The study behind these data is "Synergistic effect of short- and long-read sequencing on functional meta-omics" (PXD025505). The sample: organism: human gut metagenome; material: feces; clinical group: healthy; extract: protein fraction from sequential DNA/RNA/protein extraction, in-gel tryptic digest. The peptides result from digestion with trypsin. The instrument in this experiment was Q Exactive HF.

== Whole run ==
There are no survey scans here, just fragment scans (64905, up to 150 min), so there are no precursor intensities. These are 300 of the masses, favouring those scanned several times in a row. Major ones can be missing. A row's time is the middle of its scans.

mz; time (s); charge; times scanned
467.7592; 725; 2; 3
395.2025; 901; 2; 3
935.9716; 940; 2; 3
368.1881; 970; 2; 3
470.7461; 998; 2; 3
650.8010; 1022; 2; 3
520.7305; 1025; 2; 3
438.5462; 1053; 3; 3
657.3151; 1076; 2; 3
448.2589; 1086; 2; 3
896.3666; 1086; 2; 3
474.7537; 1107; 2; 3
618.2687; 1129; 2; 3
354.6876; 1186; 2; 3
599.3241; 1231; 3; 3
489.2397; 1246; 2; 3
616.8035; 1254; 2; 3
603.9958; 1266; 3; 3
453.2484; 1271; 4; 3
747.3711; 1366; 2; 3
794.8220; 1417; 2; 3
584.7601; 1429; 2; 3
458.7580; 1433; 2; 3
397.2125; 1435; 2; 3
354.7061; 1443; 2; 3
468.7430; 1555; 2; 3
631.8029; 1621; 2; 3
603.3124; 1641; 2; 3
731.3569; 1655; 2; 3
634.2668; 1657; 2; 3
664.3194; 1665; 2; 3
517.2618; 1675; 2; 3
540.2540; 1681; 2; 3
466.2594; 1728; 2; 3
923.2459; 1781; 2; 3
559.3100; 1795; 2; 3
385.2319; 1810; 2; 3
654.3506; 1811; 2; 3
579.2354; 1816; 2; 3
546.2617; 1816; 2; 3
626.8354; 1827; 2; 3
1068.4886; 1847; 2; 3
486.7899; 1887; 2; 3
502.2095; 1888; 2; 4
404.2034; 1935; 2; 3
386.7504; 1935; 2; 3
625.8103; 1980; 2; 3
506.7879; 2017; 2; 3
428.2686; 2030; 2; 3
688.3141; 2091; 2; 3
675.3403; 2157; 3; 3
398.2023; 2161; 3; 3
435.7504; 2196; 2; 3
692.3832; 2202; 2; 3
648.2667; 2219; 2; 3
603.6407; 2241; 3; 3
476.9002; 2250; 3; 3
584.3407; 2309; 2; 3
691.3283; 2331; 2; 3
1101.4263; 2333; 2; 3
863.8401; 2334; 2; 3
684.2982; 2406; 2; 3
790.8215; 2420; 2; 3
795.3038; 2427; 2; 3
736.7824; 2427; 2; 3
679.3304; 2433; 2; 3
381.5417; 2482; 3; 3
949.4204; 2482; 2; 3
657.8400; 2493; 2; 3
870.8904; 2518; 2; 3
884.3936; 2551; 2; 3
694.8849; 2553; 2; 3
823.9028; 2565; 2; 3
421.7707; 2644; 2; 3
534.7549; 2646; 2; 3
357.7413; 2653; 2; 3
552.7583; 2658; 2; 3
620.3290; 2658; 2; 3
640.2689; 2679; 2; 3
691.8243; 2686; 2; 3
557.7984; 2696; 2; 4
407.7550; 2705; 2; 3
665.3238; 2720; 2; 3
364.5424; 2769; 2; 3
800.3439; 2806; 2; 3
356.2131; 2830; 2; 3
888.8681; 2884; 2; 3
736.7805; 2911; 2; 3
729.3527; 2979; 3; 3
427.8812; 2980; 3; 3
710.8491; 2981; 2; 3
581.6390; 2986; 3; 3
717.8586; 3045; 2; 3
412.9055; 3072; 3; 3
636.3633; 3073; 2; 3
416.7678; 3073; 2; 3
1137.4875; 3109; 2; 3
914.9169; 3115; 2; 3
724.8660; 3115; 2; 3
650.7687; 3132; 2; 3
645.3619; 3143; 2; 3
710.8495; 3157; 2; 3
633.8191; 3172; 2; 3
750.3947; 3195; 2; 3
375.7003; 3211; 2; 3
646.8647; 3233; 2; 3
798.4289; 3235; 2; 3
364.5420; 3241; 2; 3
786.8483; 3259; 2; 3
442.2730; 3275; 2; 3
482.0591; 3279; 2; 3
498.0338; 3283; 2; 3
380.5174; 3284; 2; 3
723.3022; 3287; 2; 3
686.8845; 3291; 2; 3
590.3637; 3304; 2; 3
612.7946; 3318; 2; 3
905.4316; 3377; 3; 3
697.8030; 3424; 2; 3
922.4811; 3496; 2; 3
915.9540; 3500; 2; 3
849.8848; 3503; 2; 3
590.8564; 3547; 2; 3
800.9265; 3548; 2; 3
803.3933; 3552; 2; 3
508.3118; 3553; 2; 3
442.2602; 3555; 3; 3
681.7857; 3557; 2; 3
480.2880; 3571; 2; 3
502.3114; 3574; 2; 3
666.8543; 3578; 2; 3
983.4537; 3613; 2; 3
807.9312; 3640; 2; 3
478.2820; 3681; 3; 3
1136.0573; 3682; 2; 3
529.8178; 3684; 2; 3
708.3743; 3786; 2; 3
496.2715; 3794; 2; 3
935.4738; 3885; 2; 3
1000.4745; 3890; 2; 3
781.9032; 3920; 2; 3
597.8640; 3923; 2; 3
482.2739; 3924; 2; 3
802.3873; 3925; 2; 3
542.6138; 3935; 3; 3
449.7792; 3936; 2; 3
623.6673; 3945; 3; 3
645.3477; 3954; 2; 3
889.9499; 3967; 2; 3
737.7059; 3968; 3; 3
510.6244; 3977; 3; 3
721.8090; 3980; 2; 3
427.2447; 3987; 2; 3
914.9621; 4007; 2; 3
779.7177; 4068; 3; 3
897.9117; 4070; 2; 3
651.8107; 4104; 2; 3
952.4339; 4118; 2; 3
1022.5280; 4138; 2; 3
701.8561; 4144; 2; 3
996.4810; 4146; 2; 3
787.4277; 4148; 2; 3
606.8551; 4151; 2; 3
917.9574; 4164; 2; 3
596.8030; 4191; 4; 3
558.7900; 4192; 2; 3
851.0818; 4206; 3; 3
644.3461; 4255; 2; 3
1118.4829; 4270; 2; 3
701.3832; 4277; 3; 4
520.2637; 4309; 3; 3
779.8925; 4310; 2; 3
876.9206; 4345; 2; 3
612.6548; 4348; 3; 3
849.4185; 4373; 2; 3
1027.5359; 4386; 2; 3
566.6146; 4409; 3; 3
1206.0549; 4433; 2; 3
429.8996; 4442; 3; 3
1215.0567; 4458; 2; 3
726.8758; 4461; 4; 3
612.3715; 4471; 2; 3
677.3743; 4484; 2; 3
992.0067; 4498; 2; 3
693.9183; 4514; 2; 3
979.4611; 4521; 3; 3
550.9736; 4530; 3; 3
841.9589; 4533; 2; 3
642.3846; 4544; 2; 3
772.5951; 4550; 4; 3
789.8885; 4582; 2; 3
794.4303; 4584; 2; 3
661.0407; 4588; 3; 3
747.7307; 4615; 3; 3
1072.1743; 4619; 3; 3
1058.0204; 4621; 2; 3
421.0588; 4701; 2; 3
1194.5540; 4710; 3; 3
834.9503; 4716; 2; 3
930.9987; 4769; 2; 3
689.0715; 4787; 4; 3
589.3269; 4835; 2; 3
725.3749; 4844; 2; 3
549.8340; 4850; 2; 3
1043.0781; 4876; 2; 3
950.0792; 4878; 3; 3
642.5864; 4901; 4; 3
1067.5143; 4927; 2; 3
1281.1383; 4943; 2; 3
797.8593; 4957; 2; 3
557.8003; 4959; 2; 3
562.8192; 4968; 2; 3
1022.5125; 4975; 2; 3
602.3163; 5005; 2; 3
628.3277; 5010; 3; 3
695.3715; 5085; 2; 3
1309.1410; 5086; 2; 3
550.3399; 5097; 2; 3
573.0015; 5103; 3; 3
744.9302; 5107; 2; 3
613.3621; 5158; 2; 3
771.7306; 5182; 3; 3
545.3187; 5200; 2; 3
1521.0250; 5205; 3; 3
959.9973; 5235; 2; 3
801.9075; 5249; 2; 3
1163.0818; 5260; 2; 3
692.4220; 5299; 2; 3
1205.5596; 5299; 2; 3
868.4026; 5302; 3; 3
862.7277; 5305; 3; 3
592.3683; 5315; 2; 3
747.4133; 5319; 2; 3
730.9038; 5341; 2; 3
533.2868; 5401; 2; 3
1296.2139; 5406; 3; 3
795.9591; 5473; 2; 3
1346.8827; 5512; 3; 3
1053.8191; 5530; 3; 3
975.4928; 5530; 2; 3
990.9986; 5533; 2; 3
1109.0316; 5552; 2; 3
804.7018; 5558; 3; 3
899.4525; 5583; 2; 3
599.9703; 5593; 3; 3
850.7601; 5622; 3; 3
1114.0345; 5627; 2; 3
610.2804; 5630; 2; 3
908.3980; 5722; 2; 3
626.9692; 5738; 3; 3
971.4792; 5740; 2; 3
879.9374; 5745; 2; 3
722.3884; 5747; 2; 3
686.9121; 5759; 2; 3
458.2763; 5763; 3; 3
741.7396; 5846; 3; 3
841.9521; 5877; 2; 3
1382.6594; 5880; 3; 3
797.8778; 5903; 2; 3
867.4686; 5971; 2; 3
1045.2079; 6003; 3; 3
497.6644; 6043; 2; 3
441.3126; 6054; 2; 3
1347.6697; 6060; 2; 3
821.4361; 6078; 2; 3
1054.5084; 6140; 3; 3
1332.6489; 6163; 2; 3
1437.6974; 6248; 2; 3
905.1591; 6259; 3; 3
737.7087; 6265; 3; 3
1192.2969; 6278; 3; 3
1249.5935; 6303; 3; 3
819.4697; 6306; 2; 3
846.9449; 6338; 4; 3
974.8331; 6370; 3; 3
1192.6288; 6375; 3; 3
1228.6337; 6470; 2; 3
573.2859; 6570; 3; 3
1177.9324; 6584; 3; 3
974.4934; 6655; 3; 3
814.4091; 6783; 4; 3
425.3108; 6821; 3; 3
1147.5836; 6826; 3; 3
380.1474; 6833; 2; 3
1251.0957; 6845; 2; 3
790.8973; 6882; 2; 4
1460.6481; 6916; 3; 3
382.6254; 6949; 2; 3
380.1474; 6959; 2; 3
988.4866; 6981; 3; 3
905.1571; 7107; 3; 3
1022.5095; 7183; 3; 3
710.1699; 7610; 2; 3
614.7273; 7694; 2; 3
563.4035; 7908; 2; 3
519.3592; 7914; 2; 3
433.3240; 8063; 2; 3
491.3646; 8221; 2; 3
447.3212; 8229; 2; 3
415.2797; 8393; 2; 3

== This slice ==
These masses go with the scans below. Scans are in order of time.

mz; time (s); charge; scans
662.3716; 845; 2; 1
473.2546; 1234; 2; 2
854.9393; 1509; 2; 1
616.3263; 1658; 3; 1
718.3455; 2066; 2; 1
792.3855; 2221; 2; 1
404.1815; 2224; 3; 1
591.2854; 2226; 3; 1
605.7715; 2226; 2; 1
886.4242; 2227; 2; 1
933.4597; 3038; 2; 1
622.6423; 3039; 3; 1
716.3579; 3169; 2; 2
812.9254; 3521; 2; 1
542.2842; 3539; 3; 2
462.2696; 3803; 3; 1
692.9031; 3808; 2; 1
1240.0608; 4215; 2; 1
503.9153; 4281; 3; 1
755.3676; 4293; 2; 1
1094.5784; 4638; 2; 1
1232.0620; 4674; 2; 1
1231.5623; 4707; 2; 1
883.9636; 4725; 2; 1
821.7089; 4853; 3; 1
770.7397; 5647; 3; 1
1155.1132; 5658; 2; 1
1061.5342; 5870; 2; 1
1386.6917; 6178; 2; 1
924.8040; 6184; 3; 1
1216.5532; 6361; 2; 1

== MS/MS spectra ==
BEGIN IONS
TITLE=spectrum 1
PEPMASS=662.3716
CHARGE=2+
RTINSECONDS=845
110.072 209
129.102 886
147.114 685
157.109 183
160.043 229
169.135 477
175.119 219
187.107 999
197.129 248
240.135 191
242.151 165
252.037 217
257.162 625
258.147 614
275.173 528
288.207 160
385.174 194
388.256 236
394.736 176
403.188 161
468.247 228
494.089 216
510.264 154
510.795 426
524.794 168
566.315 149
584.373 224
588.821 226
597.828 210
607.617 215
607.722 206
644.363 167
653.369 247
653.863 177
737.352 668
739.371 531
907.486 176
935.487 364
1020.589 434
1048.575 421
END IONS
Suggested sequence: RHGEMKPVIQK as its M+1 isotope (medium)
Fragment annotation:
147.11  y1 +K
275.17  y2 +Q
388.26  y3 +I
584.37  y5 +PV
739.37  b6
935.49  b8 +PV
468.25  b8++
1048.58  b9 +I
524.79  b9++
588.82  b10++ +Q
129.10  y1-H2O
257.16  y2-H2O
258.15  y2-NH3
653.37  precursor-NH3++
110.07  imm H

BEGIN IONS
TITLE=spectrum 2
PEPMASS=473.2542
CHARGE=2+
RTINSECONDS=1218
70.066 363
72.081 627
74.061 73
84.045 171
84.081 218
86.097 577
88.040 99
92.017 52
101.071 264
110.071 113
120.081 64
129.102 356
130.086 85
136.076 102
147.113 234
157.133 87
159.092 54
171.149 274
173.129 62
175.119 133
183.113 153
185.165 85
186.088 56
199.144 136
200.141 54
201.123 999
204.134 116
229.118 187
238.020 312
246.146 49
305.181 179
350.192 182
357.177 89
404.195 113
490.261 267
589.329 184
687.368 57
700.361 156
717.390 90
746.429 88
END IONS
Suggested sequence: DIQVGQTGK (high)
Fragment annotation:
147.11  y1 +K
204.13  y2 +G
305.18  y3 +T
490.26  y5 +GQ
589.33  y6 +V
717.39  y7 +Q
229.12  b2 +DI
357.18  b3 +Q
129.10  y1-H2O
130.09  y1-NH3
700.36  y7-NH3
350.19  y7-H2O++
88.04  a1
201.12  a2
186.09  GQ internal
72.08  imm V
74.06  imm T
84.05  imm Q-NH3
84.08  imm K-NH3
86.10  imm L/I
101.07  imm Q

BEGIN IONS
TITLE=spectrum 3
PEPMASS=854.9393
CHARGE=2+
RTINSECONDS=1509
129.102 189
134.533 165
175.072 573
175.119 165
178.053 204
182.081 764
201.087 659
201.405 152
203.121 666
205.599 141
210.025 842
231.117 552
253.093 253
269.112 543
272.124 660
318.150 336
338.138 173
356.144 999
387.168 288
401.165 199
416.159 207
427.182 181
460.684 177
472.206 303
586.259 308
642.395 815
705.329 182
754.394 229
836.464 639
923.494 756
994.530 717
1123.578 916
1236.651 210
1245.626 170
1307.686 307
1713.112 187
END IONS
Suggested sequence: AEAEALEASGHPLKER as its M+1 isotope (high)
Fragment annotation:
175.12  y1 +R
642.40  y5
836.46  y7 +GH
923.49  y8 +S
994.53  y9 +A
1123.58  y10 +E
1236.65  y11 +L
1307.69  y12 +A
754.39  y14++ +AE
201.09  b2 +AE
272.12  b3 +A
401.17  b4 +E
472.21  b5 +A

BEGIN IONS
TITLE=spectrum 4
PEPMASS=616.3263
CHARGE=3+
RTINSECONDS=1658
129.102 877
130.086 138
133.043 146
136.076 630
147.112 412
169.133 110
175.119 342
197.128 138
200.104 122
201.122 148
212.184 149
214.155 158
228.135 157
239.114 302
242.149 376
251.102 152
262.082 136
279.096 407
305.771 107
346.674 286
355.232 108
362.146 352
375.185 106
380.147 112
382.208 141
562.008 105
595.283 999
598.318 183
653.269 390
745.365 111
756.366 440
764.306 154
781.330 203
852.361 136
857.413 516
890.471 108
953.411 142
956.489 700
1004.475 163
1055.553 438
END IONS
Suggested sequence: THELNPVVVTGTGTHQR as its M+1 isotope (high)
Fragment annotation:
175.12  y1 +R
756.37  y7
857.41  y8 +T
956.49  y9 +V
1055.55  y10 +V
239.11  b2 +TH
595.28  b5 +ELN
346.67  b6++ +P
890.47  b8 +VV

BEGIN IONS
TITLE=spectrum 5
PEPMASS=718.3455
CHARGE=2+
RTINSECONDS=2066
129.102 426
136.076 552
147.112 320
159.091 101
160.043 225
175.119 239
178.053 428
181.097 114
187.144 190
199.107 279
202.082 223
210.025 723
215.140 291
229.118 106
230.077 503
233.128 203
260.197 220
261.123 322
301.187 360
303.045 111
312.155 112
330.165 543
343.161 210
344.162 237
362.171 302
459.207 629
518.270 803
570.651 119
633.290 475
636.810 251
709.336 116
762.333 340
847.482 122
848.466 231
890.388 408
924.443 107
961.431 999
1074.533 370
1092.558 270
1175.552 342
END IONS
Suggested sequence: YPTIAQEN[Deamidated]GTQGR (high)
Fragment annotation:
175.12  y1 +R
518.27  y5
633.29  y6 +N[Deamidated]
762.33  y7 +E
890.39  y8 +Q
961.43  y9 +A
1074.53  y10 +I
1175.55  y11 +T
636.81  y12++ +P
261.12  b2 +YP
362.17  b3 +T
344.16  b3-H2O
233.13  a2
709.34  precursor-H2O++
181.10  PT-H2O internal
187.14  TI-CO internal
199.11  PT internal
215.14  TI internal
136.08  imm Y

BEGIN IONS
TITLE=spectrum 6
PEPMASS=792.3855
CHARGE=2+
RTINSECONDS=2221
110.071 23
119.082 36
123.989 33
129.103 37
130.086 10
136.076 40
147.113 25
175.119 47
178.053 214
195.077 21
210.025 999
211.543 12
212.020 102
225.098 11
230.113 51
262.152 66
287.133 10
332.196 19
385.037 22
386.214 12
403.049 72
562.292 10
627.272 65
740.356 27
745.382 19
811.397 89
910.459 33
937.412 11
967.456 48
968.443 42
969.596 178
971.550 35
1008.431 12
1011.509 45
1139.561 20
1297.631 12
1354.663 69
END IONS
Suggested sequence: TQGGTQTVAISYDSR (high)
Fragment annotation:
175.12  y1 +R
262.15  y2 +S
627.27  y5 +SYD
740.36  y6 +I
811.40  y7 +A
910.46  y8 +V
1011.51  y9 +T
1139.56  y10 +Q
1297.63  y12 +GT
1354.66  y13 +G
230.11  b2 +TQ
287.13  b3 +G
136.08  imm Y

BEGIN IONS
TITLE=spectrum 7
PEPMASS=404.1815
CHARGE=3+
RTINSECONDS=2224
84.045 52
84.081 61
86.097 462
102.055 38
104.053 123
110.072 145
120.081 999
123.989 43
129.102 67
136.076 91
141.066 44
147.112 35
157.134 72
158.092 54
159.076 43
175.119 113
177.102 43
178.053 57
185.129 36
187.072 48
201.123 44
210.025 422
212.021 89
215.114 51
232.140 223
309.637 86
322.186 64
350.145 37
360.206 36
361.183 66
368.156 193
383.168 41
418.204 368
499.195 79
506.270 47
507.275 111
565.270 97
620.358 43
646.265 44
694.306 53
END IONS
Suggested sequence: TEHMFFGEGR (high)
Fragment annotation:
175.12  y1 +R
232.14  y2 +G
361.18  y3 +E
418.20  y4 +G
565.27  y5 +F
368.16  b3 +TEH
499.20  b4 +M
646.27  b5 +F
158.09  y1-NH3
215.11  y2-NH3
350.15  b3-H2O
159.08  GE-CO internal
187.07  GE internal
84.05  imm E-H2O
102.06  imm E
104.05  imm M
110.07  imm H
120.08  imm F

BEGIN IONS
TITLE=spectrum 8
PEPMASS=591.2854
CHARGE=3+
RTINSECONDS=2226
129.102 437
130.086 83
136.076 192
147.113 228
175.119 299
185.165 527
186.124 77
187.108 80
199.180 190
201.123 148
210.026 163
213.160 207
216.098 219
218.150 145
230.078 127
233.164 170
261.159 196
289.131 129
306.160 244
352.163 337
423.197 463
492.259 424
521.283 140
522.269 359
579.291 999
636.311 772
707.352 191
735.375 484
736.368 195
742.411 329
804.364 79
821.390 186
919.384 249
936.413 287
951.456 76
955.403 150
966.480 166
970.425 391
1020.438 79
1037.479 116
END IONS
Suggested sequence: DVHAVNVTDNQSSVMR (high)
Fragment annotation:
175.12  y1 +R
306.16  y2 +M
492.26  y4 +SV
579.29  y5 +S
707.35  y6 +Q
821.39  y7 +N
936.41  y8 +D
1037.48  y9 +T
352.16  b3 +DVH
423.20  b4 +A
522.27  b5 +V
636.31  b6 +N
735.38  b7 +V
951.46  b9 +TD
289.13  y2-NH3
804.36  y7-NH3
919.38  y8-NH3
1020.44  y9-NH3
187.11  a2
201.12  VT internal
216.10  QS internal
230.08  DN internal

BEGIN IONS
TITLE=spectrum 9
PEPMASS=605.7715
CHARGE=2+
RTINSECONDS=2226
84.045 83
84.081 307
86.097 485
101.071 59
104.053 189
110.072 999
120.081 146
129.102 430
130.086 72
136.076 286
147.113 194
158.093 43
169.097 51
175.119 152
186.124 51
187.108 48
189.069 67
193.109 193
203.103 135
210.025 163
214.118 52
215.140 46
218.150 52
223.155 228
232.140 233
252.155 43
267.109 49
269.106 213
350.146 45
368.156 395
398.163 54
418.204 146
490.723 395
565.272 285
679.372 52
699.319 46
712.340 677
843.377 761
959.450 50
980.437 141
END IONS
The same neutral mass as scan 7, in a different charge state and at about the same time. Recurring here: that scan's b3, y1, y2, y4 and y5.
Suggested sequence: TEHMFFGEGR (high)
Fragment annotation:
175.12  y1 +R
232.14  y2 +G
418.20  y4 +GE
565.27  y5 +F
712.34  y6 +F
843.38  y7 +M
980.44  y8 +H
490.72  y8++
368.16  b3 +TEH
158.09  y1-NH3
350.15  b3-H2O
203.10  a2
267.11  EH internal
269.11  HM internal
84.05  imm E-H2O
104.05  imm M
110.07  imm H
120.08  imm F

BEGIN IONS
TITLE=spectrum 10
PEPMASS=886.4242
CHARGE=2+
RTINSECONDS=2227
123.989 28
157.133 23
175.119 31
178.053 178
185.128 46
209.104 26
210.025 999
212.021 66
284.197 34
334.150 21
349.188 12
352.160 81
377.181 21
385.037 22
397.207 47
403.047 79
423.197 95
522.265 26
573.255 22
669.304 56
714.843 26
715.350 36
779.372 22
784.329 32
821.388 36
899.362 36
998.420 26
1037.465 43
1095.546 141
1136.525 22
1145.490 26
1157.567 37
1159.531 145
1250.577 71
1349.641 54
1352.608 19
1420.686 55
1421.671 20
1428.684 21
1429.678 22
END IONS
The same neutral mass as scan 8, in a different charge state and at about the same time. Recurring here: that scan's b3, b4, b5, y1, y7 and y9.
Suggested sequence: DVHAVNVTDNQSSVMR (high)
Fragment annotation:
175.12  y1 +R
821.39  y7
1037.47  y9 +TD
1136.53  y10 +V
1250.58  y11 +N
1349.64  y12 +V
1420.69  y13 +A
779.37  y14++ +H
352.16  b3 +DVH
423.20  b4 +A
522.27  b5 +V
334.15  b3-H2O

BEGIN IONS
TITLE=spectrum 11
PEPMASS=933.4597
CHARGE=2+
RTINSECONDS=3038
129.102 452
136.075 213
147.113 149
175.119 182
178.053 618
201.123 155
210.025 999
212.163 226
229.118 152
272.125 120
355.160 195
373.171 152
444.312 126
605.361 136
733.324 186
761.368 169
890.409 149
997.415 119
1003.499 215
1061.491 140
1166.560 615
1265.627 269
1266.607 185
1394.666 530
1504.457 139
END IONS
Suggested sequence: VGDTVEVYIENQEDKK (high)
Fragment annotation:
147.11  y1 +K
761.37  y6
890.41  y7 +E
1003.50  y8 +I
1166.56  y9 +Y
1265.63  y10 +V
1394.67  y11 +E
272.13  b3 +VGD
373.17  b4 +T
355.16  b4-H2O
129.10  a2
201.12  TV internal
229.12  VE internal
136.08  imm Y

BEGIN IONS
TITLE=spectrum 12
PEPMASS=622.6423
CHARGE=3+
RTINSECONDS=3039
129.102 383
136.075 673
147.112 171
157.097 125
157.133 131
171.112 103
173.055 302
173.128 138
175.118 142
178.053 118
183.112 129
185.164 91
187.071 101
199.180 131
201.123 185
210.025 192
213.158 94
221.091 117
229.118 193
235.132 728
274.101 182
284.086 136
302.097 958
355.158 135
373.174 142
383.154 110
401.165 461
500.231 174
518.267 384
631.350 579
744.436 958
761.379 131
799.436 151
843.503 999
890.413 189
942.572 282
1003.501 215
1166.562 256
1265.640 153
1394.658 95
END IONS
Same neutral mass as scan 11, in a different charge state and at about the same time. The peaks in common include that scan's b4, y1, y6, y7, y8, y9, y10 and y11.
Suggested sequence: VGDTVEVYIENQEDKK (high)
Fragment annotation:
147.11  y1 +K
761.38  y6
890.41  y7 +E
1003.50  y8 +I
1166.56  y9 +Y
1265.64  y10 +V
1394.66  y11 +E
157.10  b2 +VG
373.17  b4 +DT
355.16  b4-H2O
129.10  a2
274.10  GDT internal
136.08  imm Y

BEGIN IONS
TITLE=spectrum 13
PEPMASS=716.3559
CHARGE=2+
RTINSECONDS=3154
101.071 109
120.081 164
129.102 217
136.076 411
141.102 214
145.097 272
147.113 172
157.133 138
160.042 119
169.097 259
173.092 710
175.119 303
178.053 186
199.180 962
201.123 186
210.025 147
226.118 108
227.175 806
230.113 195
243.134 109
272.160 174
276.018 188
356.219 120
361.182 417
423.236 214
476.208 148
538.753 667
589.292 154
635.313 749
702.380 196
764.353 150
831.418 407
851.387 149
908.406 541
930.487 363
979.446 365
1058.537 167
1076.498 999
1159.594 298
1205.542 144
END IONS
Suggested sequence: LLEPAGSEPDFTR (fairly high)
Fragment annotation:
175.12  y1 +R
423.24  y3 +FT
635.31  y5 +PD
764.35  y6 +E
851.39  y7 +S
908.41  y8 +G
979.45  y9 +A
1076.50  y10 +P
538.75  y10++
1205.54  y11 +E
227.18  b2 +LL
356.22  b3 +E
199.18  a2
141.10  PA-CO internal
169.10  PA internal
226.12  PAG internal
243.13  LE internal
120.08  imm F

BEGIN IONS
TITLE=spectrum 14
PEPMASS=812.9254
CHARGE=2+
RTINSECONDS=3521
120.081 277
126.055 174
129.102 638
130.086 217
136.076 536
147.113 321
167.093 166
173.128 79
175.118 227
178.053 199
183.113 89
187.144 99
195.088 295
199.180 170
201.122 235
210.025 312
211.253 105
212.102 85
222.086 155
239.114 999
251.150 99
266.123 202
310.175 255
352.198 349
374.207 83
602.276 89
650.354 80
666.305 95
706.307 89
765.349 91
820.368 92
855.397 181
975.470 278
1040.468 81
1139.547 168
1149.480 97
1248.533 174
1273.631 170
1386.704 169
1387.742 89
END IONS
Suggested sequence: THLANLPIYYEYK (high)
Fragment annotation:
147.11  y1 +K
310.18  y2 +Y
602.28  y4 +YE
765.35  y5 +Y
975.47  y7 +PI
1273.63  y10 +ANL
1386.70  y11 +L
239.11  b2 +TH
352.20  b3 +L
650.35  b6 +ANL
374.21  b7++ +P
129.10  y1-H2O
130.09  y1-NH3
251.15  HL internal
666.31  PIYYE internal
136.08  imm Y

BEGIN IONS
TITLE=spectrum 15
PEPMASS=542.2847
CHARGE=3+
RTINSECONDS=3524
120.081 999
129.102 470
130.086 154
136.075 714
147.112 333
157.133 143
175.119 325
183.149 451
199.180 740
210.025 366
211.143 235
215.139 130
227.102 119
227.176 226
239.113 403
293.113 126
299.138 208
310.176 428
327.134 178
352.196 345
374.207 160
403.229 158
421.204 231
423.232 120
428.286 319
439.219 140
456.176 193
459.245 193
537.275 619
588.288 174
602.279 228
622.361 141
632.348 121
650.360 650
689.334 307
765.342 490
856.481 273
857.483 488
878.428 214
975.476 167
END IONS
The same neutral mass as scan 14, at another charge and at about the same time. The peaks in common include that scan's b3, b6, b7++, y1, y2, y4, y5 and y7.
Suggested sequence: THLANLPIYYEYK (high)
Fragment annotation:
147.11  y1 +K
310.18  y2 +Y
439.22  y3 +E
602.28  y4 +Y
765.34  y5 +Y
878.43  y6 +I
975.48  y7 +P
239.11  b2 +TH
352.20  b3 +L
423.23  b4 +A
537.28  b5 +N
650.36  b6 +L
374.21  b7++ +P
129.10  y1-H2O
130.09  y1-NH3
421.20  y3-H2O
632.35  b6-H2O
622.36  a6
183.15  LP-CO internal
211.14  LP internal
293.11  YE internal
299.14  YY-CO internal
327.13  YY internal
456.18  YYE internal
136.08  imm Y

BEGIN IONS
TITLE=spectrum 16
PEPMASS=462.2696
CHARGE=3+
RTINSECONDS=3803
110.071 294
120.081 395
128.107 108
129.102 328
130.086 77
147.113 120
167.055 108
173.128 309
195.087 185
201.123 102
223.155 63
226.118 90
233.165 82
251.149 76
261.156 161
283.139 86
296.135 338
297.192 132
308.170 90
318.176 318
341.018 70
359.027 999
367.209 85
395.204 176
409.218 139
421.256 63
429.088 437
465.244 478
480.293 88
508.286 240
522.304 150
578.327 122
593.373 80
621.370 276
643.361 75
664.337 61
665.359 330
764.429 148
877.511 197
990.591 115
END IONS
Suggested sequence: VTGHILVSLFGNK (high)
Fragment annotation:
147.11  y1 +K
261.16  y2 +N
318.18  y3 +G
465.24  y4 +F
578.33  y5 +L
665.36  y6 +S
764.43  y7 +V
877.51  y8 +L
990.59  y9 +I
643.36  y12++ +TGH
201.12  b2 +VT
395.20  b4 +GH
508.29  b5 +I
621.37  b6 +L
129.10  y1-H2O
130.09  y1-NH3
173.13  a2
367.21  a4
480.29  a5
593.37  a6
195.09  GH internal
223.16  HI-CO internal
251.15  HI internal
296.14  TGH internal
308.17  GHI internal
409.22  TGHI internal
421.26  GHIL internal
110.07  imm H
120.08  imm F

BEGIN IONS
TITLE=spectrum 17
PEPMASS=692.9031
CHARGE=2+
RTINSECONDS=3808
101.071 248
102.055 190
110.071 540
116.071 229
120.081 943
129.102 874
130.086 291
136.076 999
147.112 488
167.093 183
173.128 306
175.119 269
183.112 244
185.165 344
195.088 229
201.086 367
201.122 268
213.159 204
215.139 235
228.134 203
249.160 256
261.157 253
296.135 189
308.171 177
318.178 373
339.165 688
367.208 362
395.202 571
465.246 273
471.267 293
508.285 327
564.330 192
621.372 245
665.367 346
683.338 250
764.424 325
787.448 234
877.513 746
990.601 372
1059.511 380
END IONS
Same neutral mass as scan 16, in a different charge state and at about the same time. Recurring here: that scan's y1, y2, y3, y4, y6, y7, y8 and y9.
Suggested sequence: VTGHILVSLFGNK (high)
Fragment annotation:
147.11  y1 +K
261.16  y2 +N
318.18  y3 +G
465.25  y4 +F
665.37  y6 +SL
764.42  y7 +V
877.51  y8 +L
990.60  y9 +I
564.33  y10++ +H
201.12  b2 +VT
395.20  b4 +GH
508.29  b5 +I
621.37  b6 +L
129.10  y1-H2O
130.09  y1-NH3
183.11  b2-H2O
173.13  a2
367.21  a4
167.09  GH-CO internal
185.17  LV-CO internal
195.09  GH internal
213.16  LV internal
296.14  TGH internal
308.17  GHI internal
110.07  imm H
120.08  imm F

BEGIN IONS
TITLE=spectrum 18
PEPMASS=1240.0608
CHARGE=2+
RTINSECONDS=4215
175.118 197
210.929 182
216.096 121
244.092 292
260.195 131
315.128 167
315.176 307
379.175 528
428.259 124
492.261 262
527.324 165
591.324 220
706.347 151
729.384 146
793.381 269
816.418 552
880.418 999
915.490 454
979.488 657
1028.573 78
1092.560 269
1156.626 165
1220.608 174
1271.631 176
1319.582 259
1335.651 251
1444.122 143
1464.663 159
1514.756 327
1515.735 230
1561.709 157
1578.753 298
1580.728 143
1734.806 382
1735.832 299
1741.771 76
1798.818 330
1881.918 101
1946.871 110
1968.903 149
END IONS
Suggested sequence: AASSESFGYNEDQIVSSDVIGM[Oxidation]R as its M+1 isotope (high)
Fragment annotation:
175.12  y1 +R
379.18  y3 +GM[Oxidation]
492.26  y4 +I
591.32  y5 +V
706.35  y6 +D
793.38  y7 +S
880.42  y8 +S
979.49  y9 +V
1092.56  y10 +I
1220.61  y11 +Q
1335.65  y12 +D
1578.75  y14 +NE
1741.77  y15 +Y
1798.82  y16 +G
315.18  y3-CH4SO
428.26  y4-CH4SO
527.32  y5-CH4SO
729.38  y7-CH4SO
816.42  y8-CH4SO
915.49  y9-CH4SO
1028.57  y10-CH4SO
1156.63  y11-CH4SO
1561.71  y14-NH3
216.10  NE-CO internal
244.09  NE internal

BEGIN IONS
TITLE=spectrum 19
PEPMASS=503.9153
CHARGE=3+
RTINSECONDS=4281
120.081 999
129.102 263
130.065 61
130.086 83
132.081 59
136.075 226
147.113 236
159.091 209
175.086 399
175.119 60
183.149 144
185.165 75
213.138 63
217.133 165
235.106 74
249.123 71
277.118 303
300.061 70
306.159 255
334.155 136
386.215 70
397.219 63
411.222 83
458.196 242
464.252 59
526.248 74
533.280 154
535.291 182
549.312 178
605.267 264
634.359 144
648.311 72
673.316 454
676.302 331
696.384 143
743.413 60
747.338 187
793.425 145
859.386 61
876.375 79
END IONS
Suggested sequence: RADDFAAEVASMVK (high)
Fragment annotation:
147.11  y1 +K
464.25  y4 +SMV
535.29  y5 +A
634.36  y6 +V
458.20  b4
605.27  b5 +F
676.30  b6 +A
747.34  b7 +A
876.38  b8 +E
129.10  y1-H2O
130.09  y1-NH3
673.32  b13-H2O++
648.31  a6
120.08  imm F

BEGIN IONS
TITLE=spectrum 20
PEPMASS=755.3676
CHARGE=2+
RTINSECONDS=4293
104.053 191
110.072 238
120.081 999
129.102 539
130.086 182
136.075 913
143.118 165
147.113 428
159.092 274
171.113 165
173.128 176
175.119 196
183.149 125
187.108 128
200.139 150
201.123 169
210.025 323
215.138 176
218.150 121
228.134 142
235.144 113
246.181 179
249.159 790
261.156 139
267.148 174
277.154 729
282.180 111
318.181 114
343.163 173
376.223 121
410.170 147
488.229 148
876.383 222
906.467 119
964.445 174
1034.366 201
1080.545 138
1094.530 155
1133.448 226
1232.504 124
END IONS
Suggested sequence: RADDFAAEVASMVK (fairly high)
Fragment annotation:
147.11  y1 +K
246.18  y2 +V
876.38  b8
488.23  b9++ +V
129.10  y1-H2O
130.09  y1-NH3
104.05  imm M
120.08  imm F

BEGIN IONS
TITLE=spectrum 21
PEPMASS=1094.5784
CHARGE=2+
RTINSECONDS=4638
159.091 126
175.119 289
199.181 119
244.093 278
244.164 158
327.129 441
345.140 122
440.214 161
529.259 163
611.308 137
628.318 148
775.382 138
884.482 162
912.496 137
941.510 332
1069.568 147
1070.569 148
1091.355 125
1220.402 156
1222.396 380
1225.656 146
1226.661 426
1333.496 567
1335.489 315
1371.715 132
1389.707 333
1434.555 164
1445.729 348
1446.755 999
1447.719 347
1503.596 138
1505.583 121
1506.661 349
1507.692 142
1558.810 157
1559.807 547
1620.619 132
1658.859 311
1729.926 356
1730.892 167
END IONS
Suggested sequence: DETIAVIGYGVQGPGQSLNLR as its M+1 isotope (medium) or DETIAVIGYGVQ[Deamidated]GPGQSLNLR (very low)
Fragment annotation (top candidate):
175.12  y1 +R
884.48  y8
941.51  y9 +G
1069.57  y10 +Q
1225.66  y12 +GV
1445.73  y14 +GY
1558.81  y15 +I
1371.72  y13-NH3
912.50  y18-H2O++
611.31  b6-H2O
1070.57  y10 iso1
1226.66  y12 iso1
1559.81  y15 iso1

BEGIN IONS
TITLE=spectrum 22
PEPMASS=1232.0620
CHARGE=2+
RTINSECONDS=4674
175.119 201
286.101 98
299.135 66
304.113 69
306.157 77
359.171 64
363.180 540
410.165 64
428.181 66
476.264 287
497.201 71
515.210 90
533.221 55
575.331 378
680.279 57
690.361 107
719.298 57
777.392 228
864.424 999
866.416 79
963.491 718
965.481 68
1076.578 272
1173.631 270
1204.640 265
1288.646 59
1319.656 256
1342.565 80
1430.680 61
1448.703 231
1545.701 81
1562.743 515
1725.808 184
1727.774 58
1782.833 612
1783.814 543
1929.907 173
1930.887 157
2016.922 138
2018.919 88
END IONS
Suggested sequence: AASSESFGYNEDQIVSSDVIGMR as its M+1 isotope (high)
Fragment annotation:
175.12  y1 +R
306.16  y2 +M
363.18  y3 +G
476.26  y4 +I
575.33  y5 +V
690.36  y6 +D
777.39  y7 +S
864.42  y8 +S
963.49  y9 +V
1076.58  y10 +I
1204.64  y11 +Q
1319.66  y12 +D
1448.70  y13 +E
1562.74  y14 +N
1725.81  y15 +Y
1782.83  y16 +G
1929.91  y17 +F
2016.92  y18 +S
533.22  b6
680.28  b7 +F
1430.68  y13-H2O
1545.70  y14-NH3
299.14  b4-H2O
428.18  b5-H2O
515.21  b6-H2O
719.30  b8-H2O
286.10  SSE-H2O internal
304.11  SSE internal

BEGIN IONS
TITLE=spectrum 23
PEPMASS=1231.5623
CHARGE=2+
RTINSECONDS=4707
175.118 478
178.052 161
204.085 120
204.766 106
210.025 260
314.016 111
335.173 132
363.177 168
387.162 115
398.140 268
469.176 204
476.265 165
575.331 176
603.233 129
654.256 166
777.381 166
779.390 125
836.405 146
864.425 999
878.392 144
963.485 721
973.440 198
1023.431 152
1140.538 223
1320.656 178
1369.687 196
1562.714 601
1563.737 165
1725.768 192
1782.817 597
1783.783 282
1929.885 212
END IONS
Suggested sequence: AASSESFGYNEDQIVSSDVIGMR (fairly high)
Fragment annotation:
175.12  y1 +R
363.18  y3 +GM
476.27  y4 +I
575.33  y5 +V
777.38  y7 +SD
864.43  y8 +S
963.49  y9 +V
1562.71  y14
1725.77  y15 +Y
1782.82  y16 +G
1929.89  y17 +F

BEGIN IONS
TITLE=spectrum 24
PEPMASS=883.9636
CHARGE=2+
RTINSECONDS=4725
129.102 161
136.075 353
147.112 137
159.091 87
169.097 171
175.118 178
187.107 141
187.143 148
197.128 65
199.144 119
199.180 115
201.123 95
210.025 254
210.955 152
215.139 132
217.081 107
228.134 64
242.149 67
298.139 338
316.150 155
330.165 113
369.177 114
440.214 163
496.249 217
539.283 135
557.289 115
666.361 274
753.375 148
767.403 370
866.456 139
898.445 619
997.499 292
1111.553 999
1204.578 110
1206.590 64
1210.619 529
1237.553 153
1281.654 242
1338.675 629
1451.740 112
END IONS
Suggested sequence: VSELGAVNVMTGIYTGR (high)
Fragment annotation:
175.12  y1 +R
496.25  y4 +YTG
666.36  y6 +GI
767.40  y7 +T
898.45  y8 +M
997.50  y9 +V
1111.55  y10 +N
1210.62  y11 +V
1281.65  y12 +A
1338.68  y13 +G
1451.74  y14 +L
187.11  b2 +VS
316.15  b3 +E
557.29  b6 +LGA
169.10  b2-H2O
298.14  b3-H2O
539.28  b6-H2O
753.38  b8-NH3
217.08  SE internal
228.13  GAV internal
242.15  LGA internal
330.17  SEL internal
136.08  imm Y

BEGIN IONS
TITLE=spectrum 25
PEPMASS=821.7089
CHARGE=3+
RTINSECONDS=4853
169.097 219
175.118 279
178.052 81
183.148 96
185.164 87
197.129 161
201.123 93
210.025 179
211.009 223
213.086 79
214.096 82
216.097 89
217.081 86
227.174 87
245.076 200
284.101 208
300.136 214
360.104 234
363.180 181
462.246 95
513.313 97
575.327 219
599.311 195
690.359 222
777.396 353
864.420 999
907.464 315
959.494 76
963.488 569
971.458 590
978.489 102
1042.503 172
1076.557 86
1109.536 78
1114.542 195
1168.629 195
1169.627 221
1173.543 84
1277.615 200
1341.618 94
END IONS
Suggested sequence: AASSESFGYNEDQIVSSDVIGMR as its M+1 isotope (medium) or AASSESFGYN[Deamidated]EDQIVSSDVIGMR (very low)
Fragment annotation (top candidate):
175.12  y1 +R
363.18  y3 +GM
575.33  y5 +VI
690.36  y6 +D
777.40  y7 +S
864.42  y8 +S
963.49  y9 +V

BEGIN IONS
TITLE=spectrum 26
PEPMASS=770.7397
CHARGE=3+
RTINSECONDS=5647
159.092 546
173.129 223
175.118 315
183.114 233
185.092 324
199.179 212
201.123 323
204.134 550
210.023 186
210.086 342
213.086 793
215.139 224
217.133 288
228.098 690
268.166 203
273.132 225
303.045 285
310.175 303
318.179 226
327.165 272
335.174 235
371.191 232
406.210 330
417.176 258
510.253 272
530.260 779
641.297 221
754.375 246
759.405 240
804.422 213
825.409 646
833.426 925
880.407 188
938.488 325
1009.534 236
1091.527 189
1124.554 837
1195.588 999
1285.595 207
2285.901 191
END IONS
Suggested sequence: DPFGLIPVALGHEGTGEIVAMGK as its M+2 isotope (fairly high)
Fragment annotation:
204.13  y2 +GK
335.17  y3 +M
406.21  y4 +A
804.42  y8
1091.53  y11 +EGT
1285.60  y13 +GH
833.43  y17++
213.09  b2 +DP
417.18  b4 +FG
530.26  b5 +L
185.09  a2
268.17  PVA internal
318.18  FGL internal

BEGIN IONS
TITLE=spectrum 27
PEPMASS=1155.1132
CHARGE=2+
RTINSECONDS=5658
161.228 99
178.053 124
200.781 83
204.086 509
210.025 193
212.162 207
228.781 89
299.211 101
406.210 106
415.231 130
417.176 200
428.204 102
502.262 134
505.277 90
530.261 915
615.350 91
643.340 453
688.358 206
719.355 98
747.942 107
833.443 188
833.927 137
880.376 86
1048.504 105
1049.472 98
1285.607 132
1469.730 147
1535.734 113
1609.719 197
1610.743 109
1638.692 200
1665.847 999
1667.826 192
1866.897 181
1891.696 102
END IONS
Suggested sequence: DPFGLIPVALGHEGTGEIVAMGK as its M+1 isotope (fairly high)
Fragment annotation:
406.21  y4
505.28  y5 +V
1285.61  y13
1469.73  y15 +AL
1665.85  y17 +PV
833.44  y17++
417.18  b4
530.26  b5 +L
643.34  b6 +I
502.26  a5
615.35  a6
415.23  PFGL internal

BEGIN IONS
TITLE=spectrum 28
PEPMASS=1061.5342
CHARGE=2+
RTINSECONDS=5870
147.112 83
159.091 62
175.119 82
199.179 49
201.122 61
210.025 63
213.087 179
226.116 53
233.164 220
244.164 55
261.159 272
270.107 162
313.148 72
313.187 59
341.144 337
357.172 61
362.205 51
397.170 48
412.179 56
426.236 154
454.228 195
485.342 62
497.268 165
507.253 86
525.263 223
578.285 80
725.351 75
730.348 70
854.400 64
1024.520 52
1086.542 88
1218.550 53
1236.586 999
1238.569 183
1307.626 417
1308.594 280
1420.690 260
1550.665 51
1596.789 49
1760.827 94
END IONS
Suggested sequence: FLTPDGALAPDAVEFASSWK (high)
Fragment annotation:
147.11  y1 +K
507.25  y4 +SSW
578.29  y5 +A
725.35  y6 +F
854.40  y7 +E
1024.52  y9 +AV
1236.59  y11 +PD
1307.63  y12 +A
1420.69  y13 +L
1760.83  y17
261.16  b2 +FL
362.21  b3 +T
1218.55  y11-H2O
233.16  a2
213.09  PD internal
270.11  PDG internal
313.19  GALA internal
341.14  PDGA internal
357.17  DGAL internal
454.23  PDGAL internal
525.26  PDGALA internal
159.09  imm W

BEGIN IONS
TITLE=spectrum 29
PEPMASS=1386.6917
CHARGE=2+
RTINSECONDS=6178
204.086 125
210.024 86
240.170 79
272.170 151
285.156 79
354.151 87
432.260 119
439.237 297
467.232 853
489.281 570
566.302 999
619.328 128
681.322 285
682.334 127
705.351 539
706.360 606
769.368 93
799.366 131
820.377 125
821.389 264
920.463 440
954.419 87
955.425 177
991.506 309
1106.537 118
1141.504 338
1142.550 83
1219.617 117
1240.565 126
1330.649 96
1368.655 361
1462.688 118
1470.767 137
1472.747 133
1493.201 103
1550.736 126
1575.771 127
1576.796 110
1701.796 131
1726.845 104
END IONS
Suggested sequence: GVQIGGPSGGC[Carbamidomethyl]LILDQLDAPLDFDSVK as its M+1 isotope (medium) or GVQ[Deamidated]IGGPSGGC[Carbamidomethyl]LILDQLDAPLDFDSVK (very low)
Fragment annotation (top candidate):
920.46  y8
991.51  y9 +A
1106.54  y10 +D
1219.62  y11 +L
1462.69  y13 +DQ
1575.77  y14 +L
285.16  b3 +GVQ
1330.65  y12-NH3

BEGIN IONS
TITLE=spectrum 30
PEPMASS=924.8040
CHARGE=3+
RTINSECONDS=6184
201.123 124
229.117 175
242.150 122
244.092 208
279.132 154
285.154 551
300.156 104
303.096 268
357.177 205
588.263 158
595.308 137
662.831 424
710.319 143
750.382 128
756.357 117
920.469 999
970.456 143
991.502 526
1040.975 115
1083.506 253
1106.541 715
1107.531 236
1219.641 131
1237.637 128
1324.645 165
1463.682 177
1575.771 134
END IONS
Suggested sequence: GVQIGGPSGGC[Carbamidomethyl]LILDQLDAPLDFDSVK as its M+1 isotope (fairly high)
Fragment annotation:
595.31  y5
920.47  y8 +PLD
991.50  y9 +A
1106.54  y10 +D
1219.64  y11 +L
1575.77  y14 +LDQ
285.15  b3 +GVQ
970.46  b11
1083.51  b12 +L
201.12  LD-CO internal
229.12  LD internal
242.15  QI internal
244.09  DQ internal
300.16  LDA internal
357.18  LDQ internal
588.26  PLDFD internal

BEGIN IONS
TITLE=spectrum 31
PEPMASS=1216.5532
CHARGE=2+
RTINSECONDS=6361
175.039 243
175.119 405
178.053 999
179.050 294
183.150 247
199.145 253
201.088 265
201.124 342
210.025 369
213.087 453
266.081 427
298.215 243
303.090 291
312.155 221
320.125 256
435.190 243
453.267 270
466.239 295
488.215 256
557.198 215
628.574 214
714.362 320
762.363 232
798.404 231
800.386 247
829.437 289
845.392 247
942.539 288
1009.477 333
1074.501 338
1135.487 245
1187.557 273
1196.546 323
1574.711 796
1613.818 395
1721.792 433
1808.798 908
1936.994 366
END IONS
Suggested sequence: EAEFFSFGTNDLTQMTFGFSR (fairly high)
Fragment annotation:
175.12  y1 +R
466.24  y4 +GFS
714.36  y6 +TF
845.39  y7 +M
1074.50  y9 +TQ
1574.71  y14
1721.79  y15 +F
1808.80  y16 +S
201.09  b2 +EA

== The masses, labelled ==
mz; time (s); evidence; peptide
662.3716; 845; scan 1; RHGEMKPVIQK as its M+1 isotope (uncertain)
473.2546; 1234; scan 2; DIQVGQTGK
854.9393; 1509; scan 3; AEAEALEASGHPLKER as its M+1 isotope
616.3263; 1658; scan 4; THELNPVVVTGTGTHQR as its M+1 isotope
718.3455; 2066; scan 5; YPTIAQEN[Deamidated]GTQGR
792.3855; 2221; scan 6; TQGGTQTVAISYDSR
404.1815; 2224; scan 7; TEHMFFGEGR
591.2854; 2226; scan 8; DVHAVNVTDNQSSVMR
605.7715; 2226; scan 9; TEHMFFGEGR
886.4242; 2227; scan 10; DVHAVNVTDNQSSVMR
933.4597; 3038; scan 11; VGDTVEVYIENQEDKK
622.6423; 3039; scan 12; VGDTVEVYIENQEDKK
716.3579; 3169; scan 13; LLEPAGSEPDFTR
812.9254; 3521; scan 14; THLANLPIYYEYK
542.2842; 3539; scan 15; THLANLPIYYEYK
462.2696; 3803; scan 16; VTGHILVSLFGNK
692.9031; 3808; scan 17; VTGHILVSLFGNK
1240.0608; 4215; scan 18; AASSESFGYNEDQIVSSDVIGM[Oxidation]R as its M+1 isotope
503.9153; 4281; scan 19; RADDFAAEVASMVK
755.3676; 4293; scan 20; RADDFAAEVASMVK
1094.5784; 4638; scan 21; DETIAVIGYGVQGPGQSLNLR as its M+1 isotope (uncertain)
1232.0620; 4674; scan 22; AASSESFGYNEDQIVSSDVIGMR as its M+1 isotope
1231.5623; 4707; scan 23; AASSESFGYNEDQIVSSDVIGMR
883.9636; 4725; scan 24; VSELGAVNVMTGIYTGR
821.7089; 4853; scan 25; AASSESFGYNEDQIVSSDVIGMR as its M+1 isotope (uncertain)
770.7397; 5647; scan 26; DPFGLIPVALGHEGTGEIVAMGK as its M+2 isotope
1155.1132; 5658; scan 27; DPFGLIPVALGHEGTGEIVAMGK as its M+1 isotope
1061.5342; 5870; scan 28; FLTPDGALAPDAVEFASSWK
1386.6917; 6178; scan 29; GVQIGGPSGGC[Carbamidomethyl]LILDQLDAPLDFDSVK as its M+1 isotope (uncertain)
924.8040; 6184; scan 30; GVQIGGPSGGC[Carbamidomethyl]LILDQLDAPLDFDSVK as its M+1 isotope
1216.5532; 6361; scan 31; EAEFFSFGTNDLTQMTFGFSR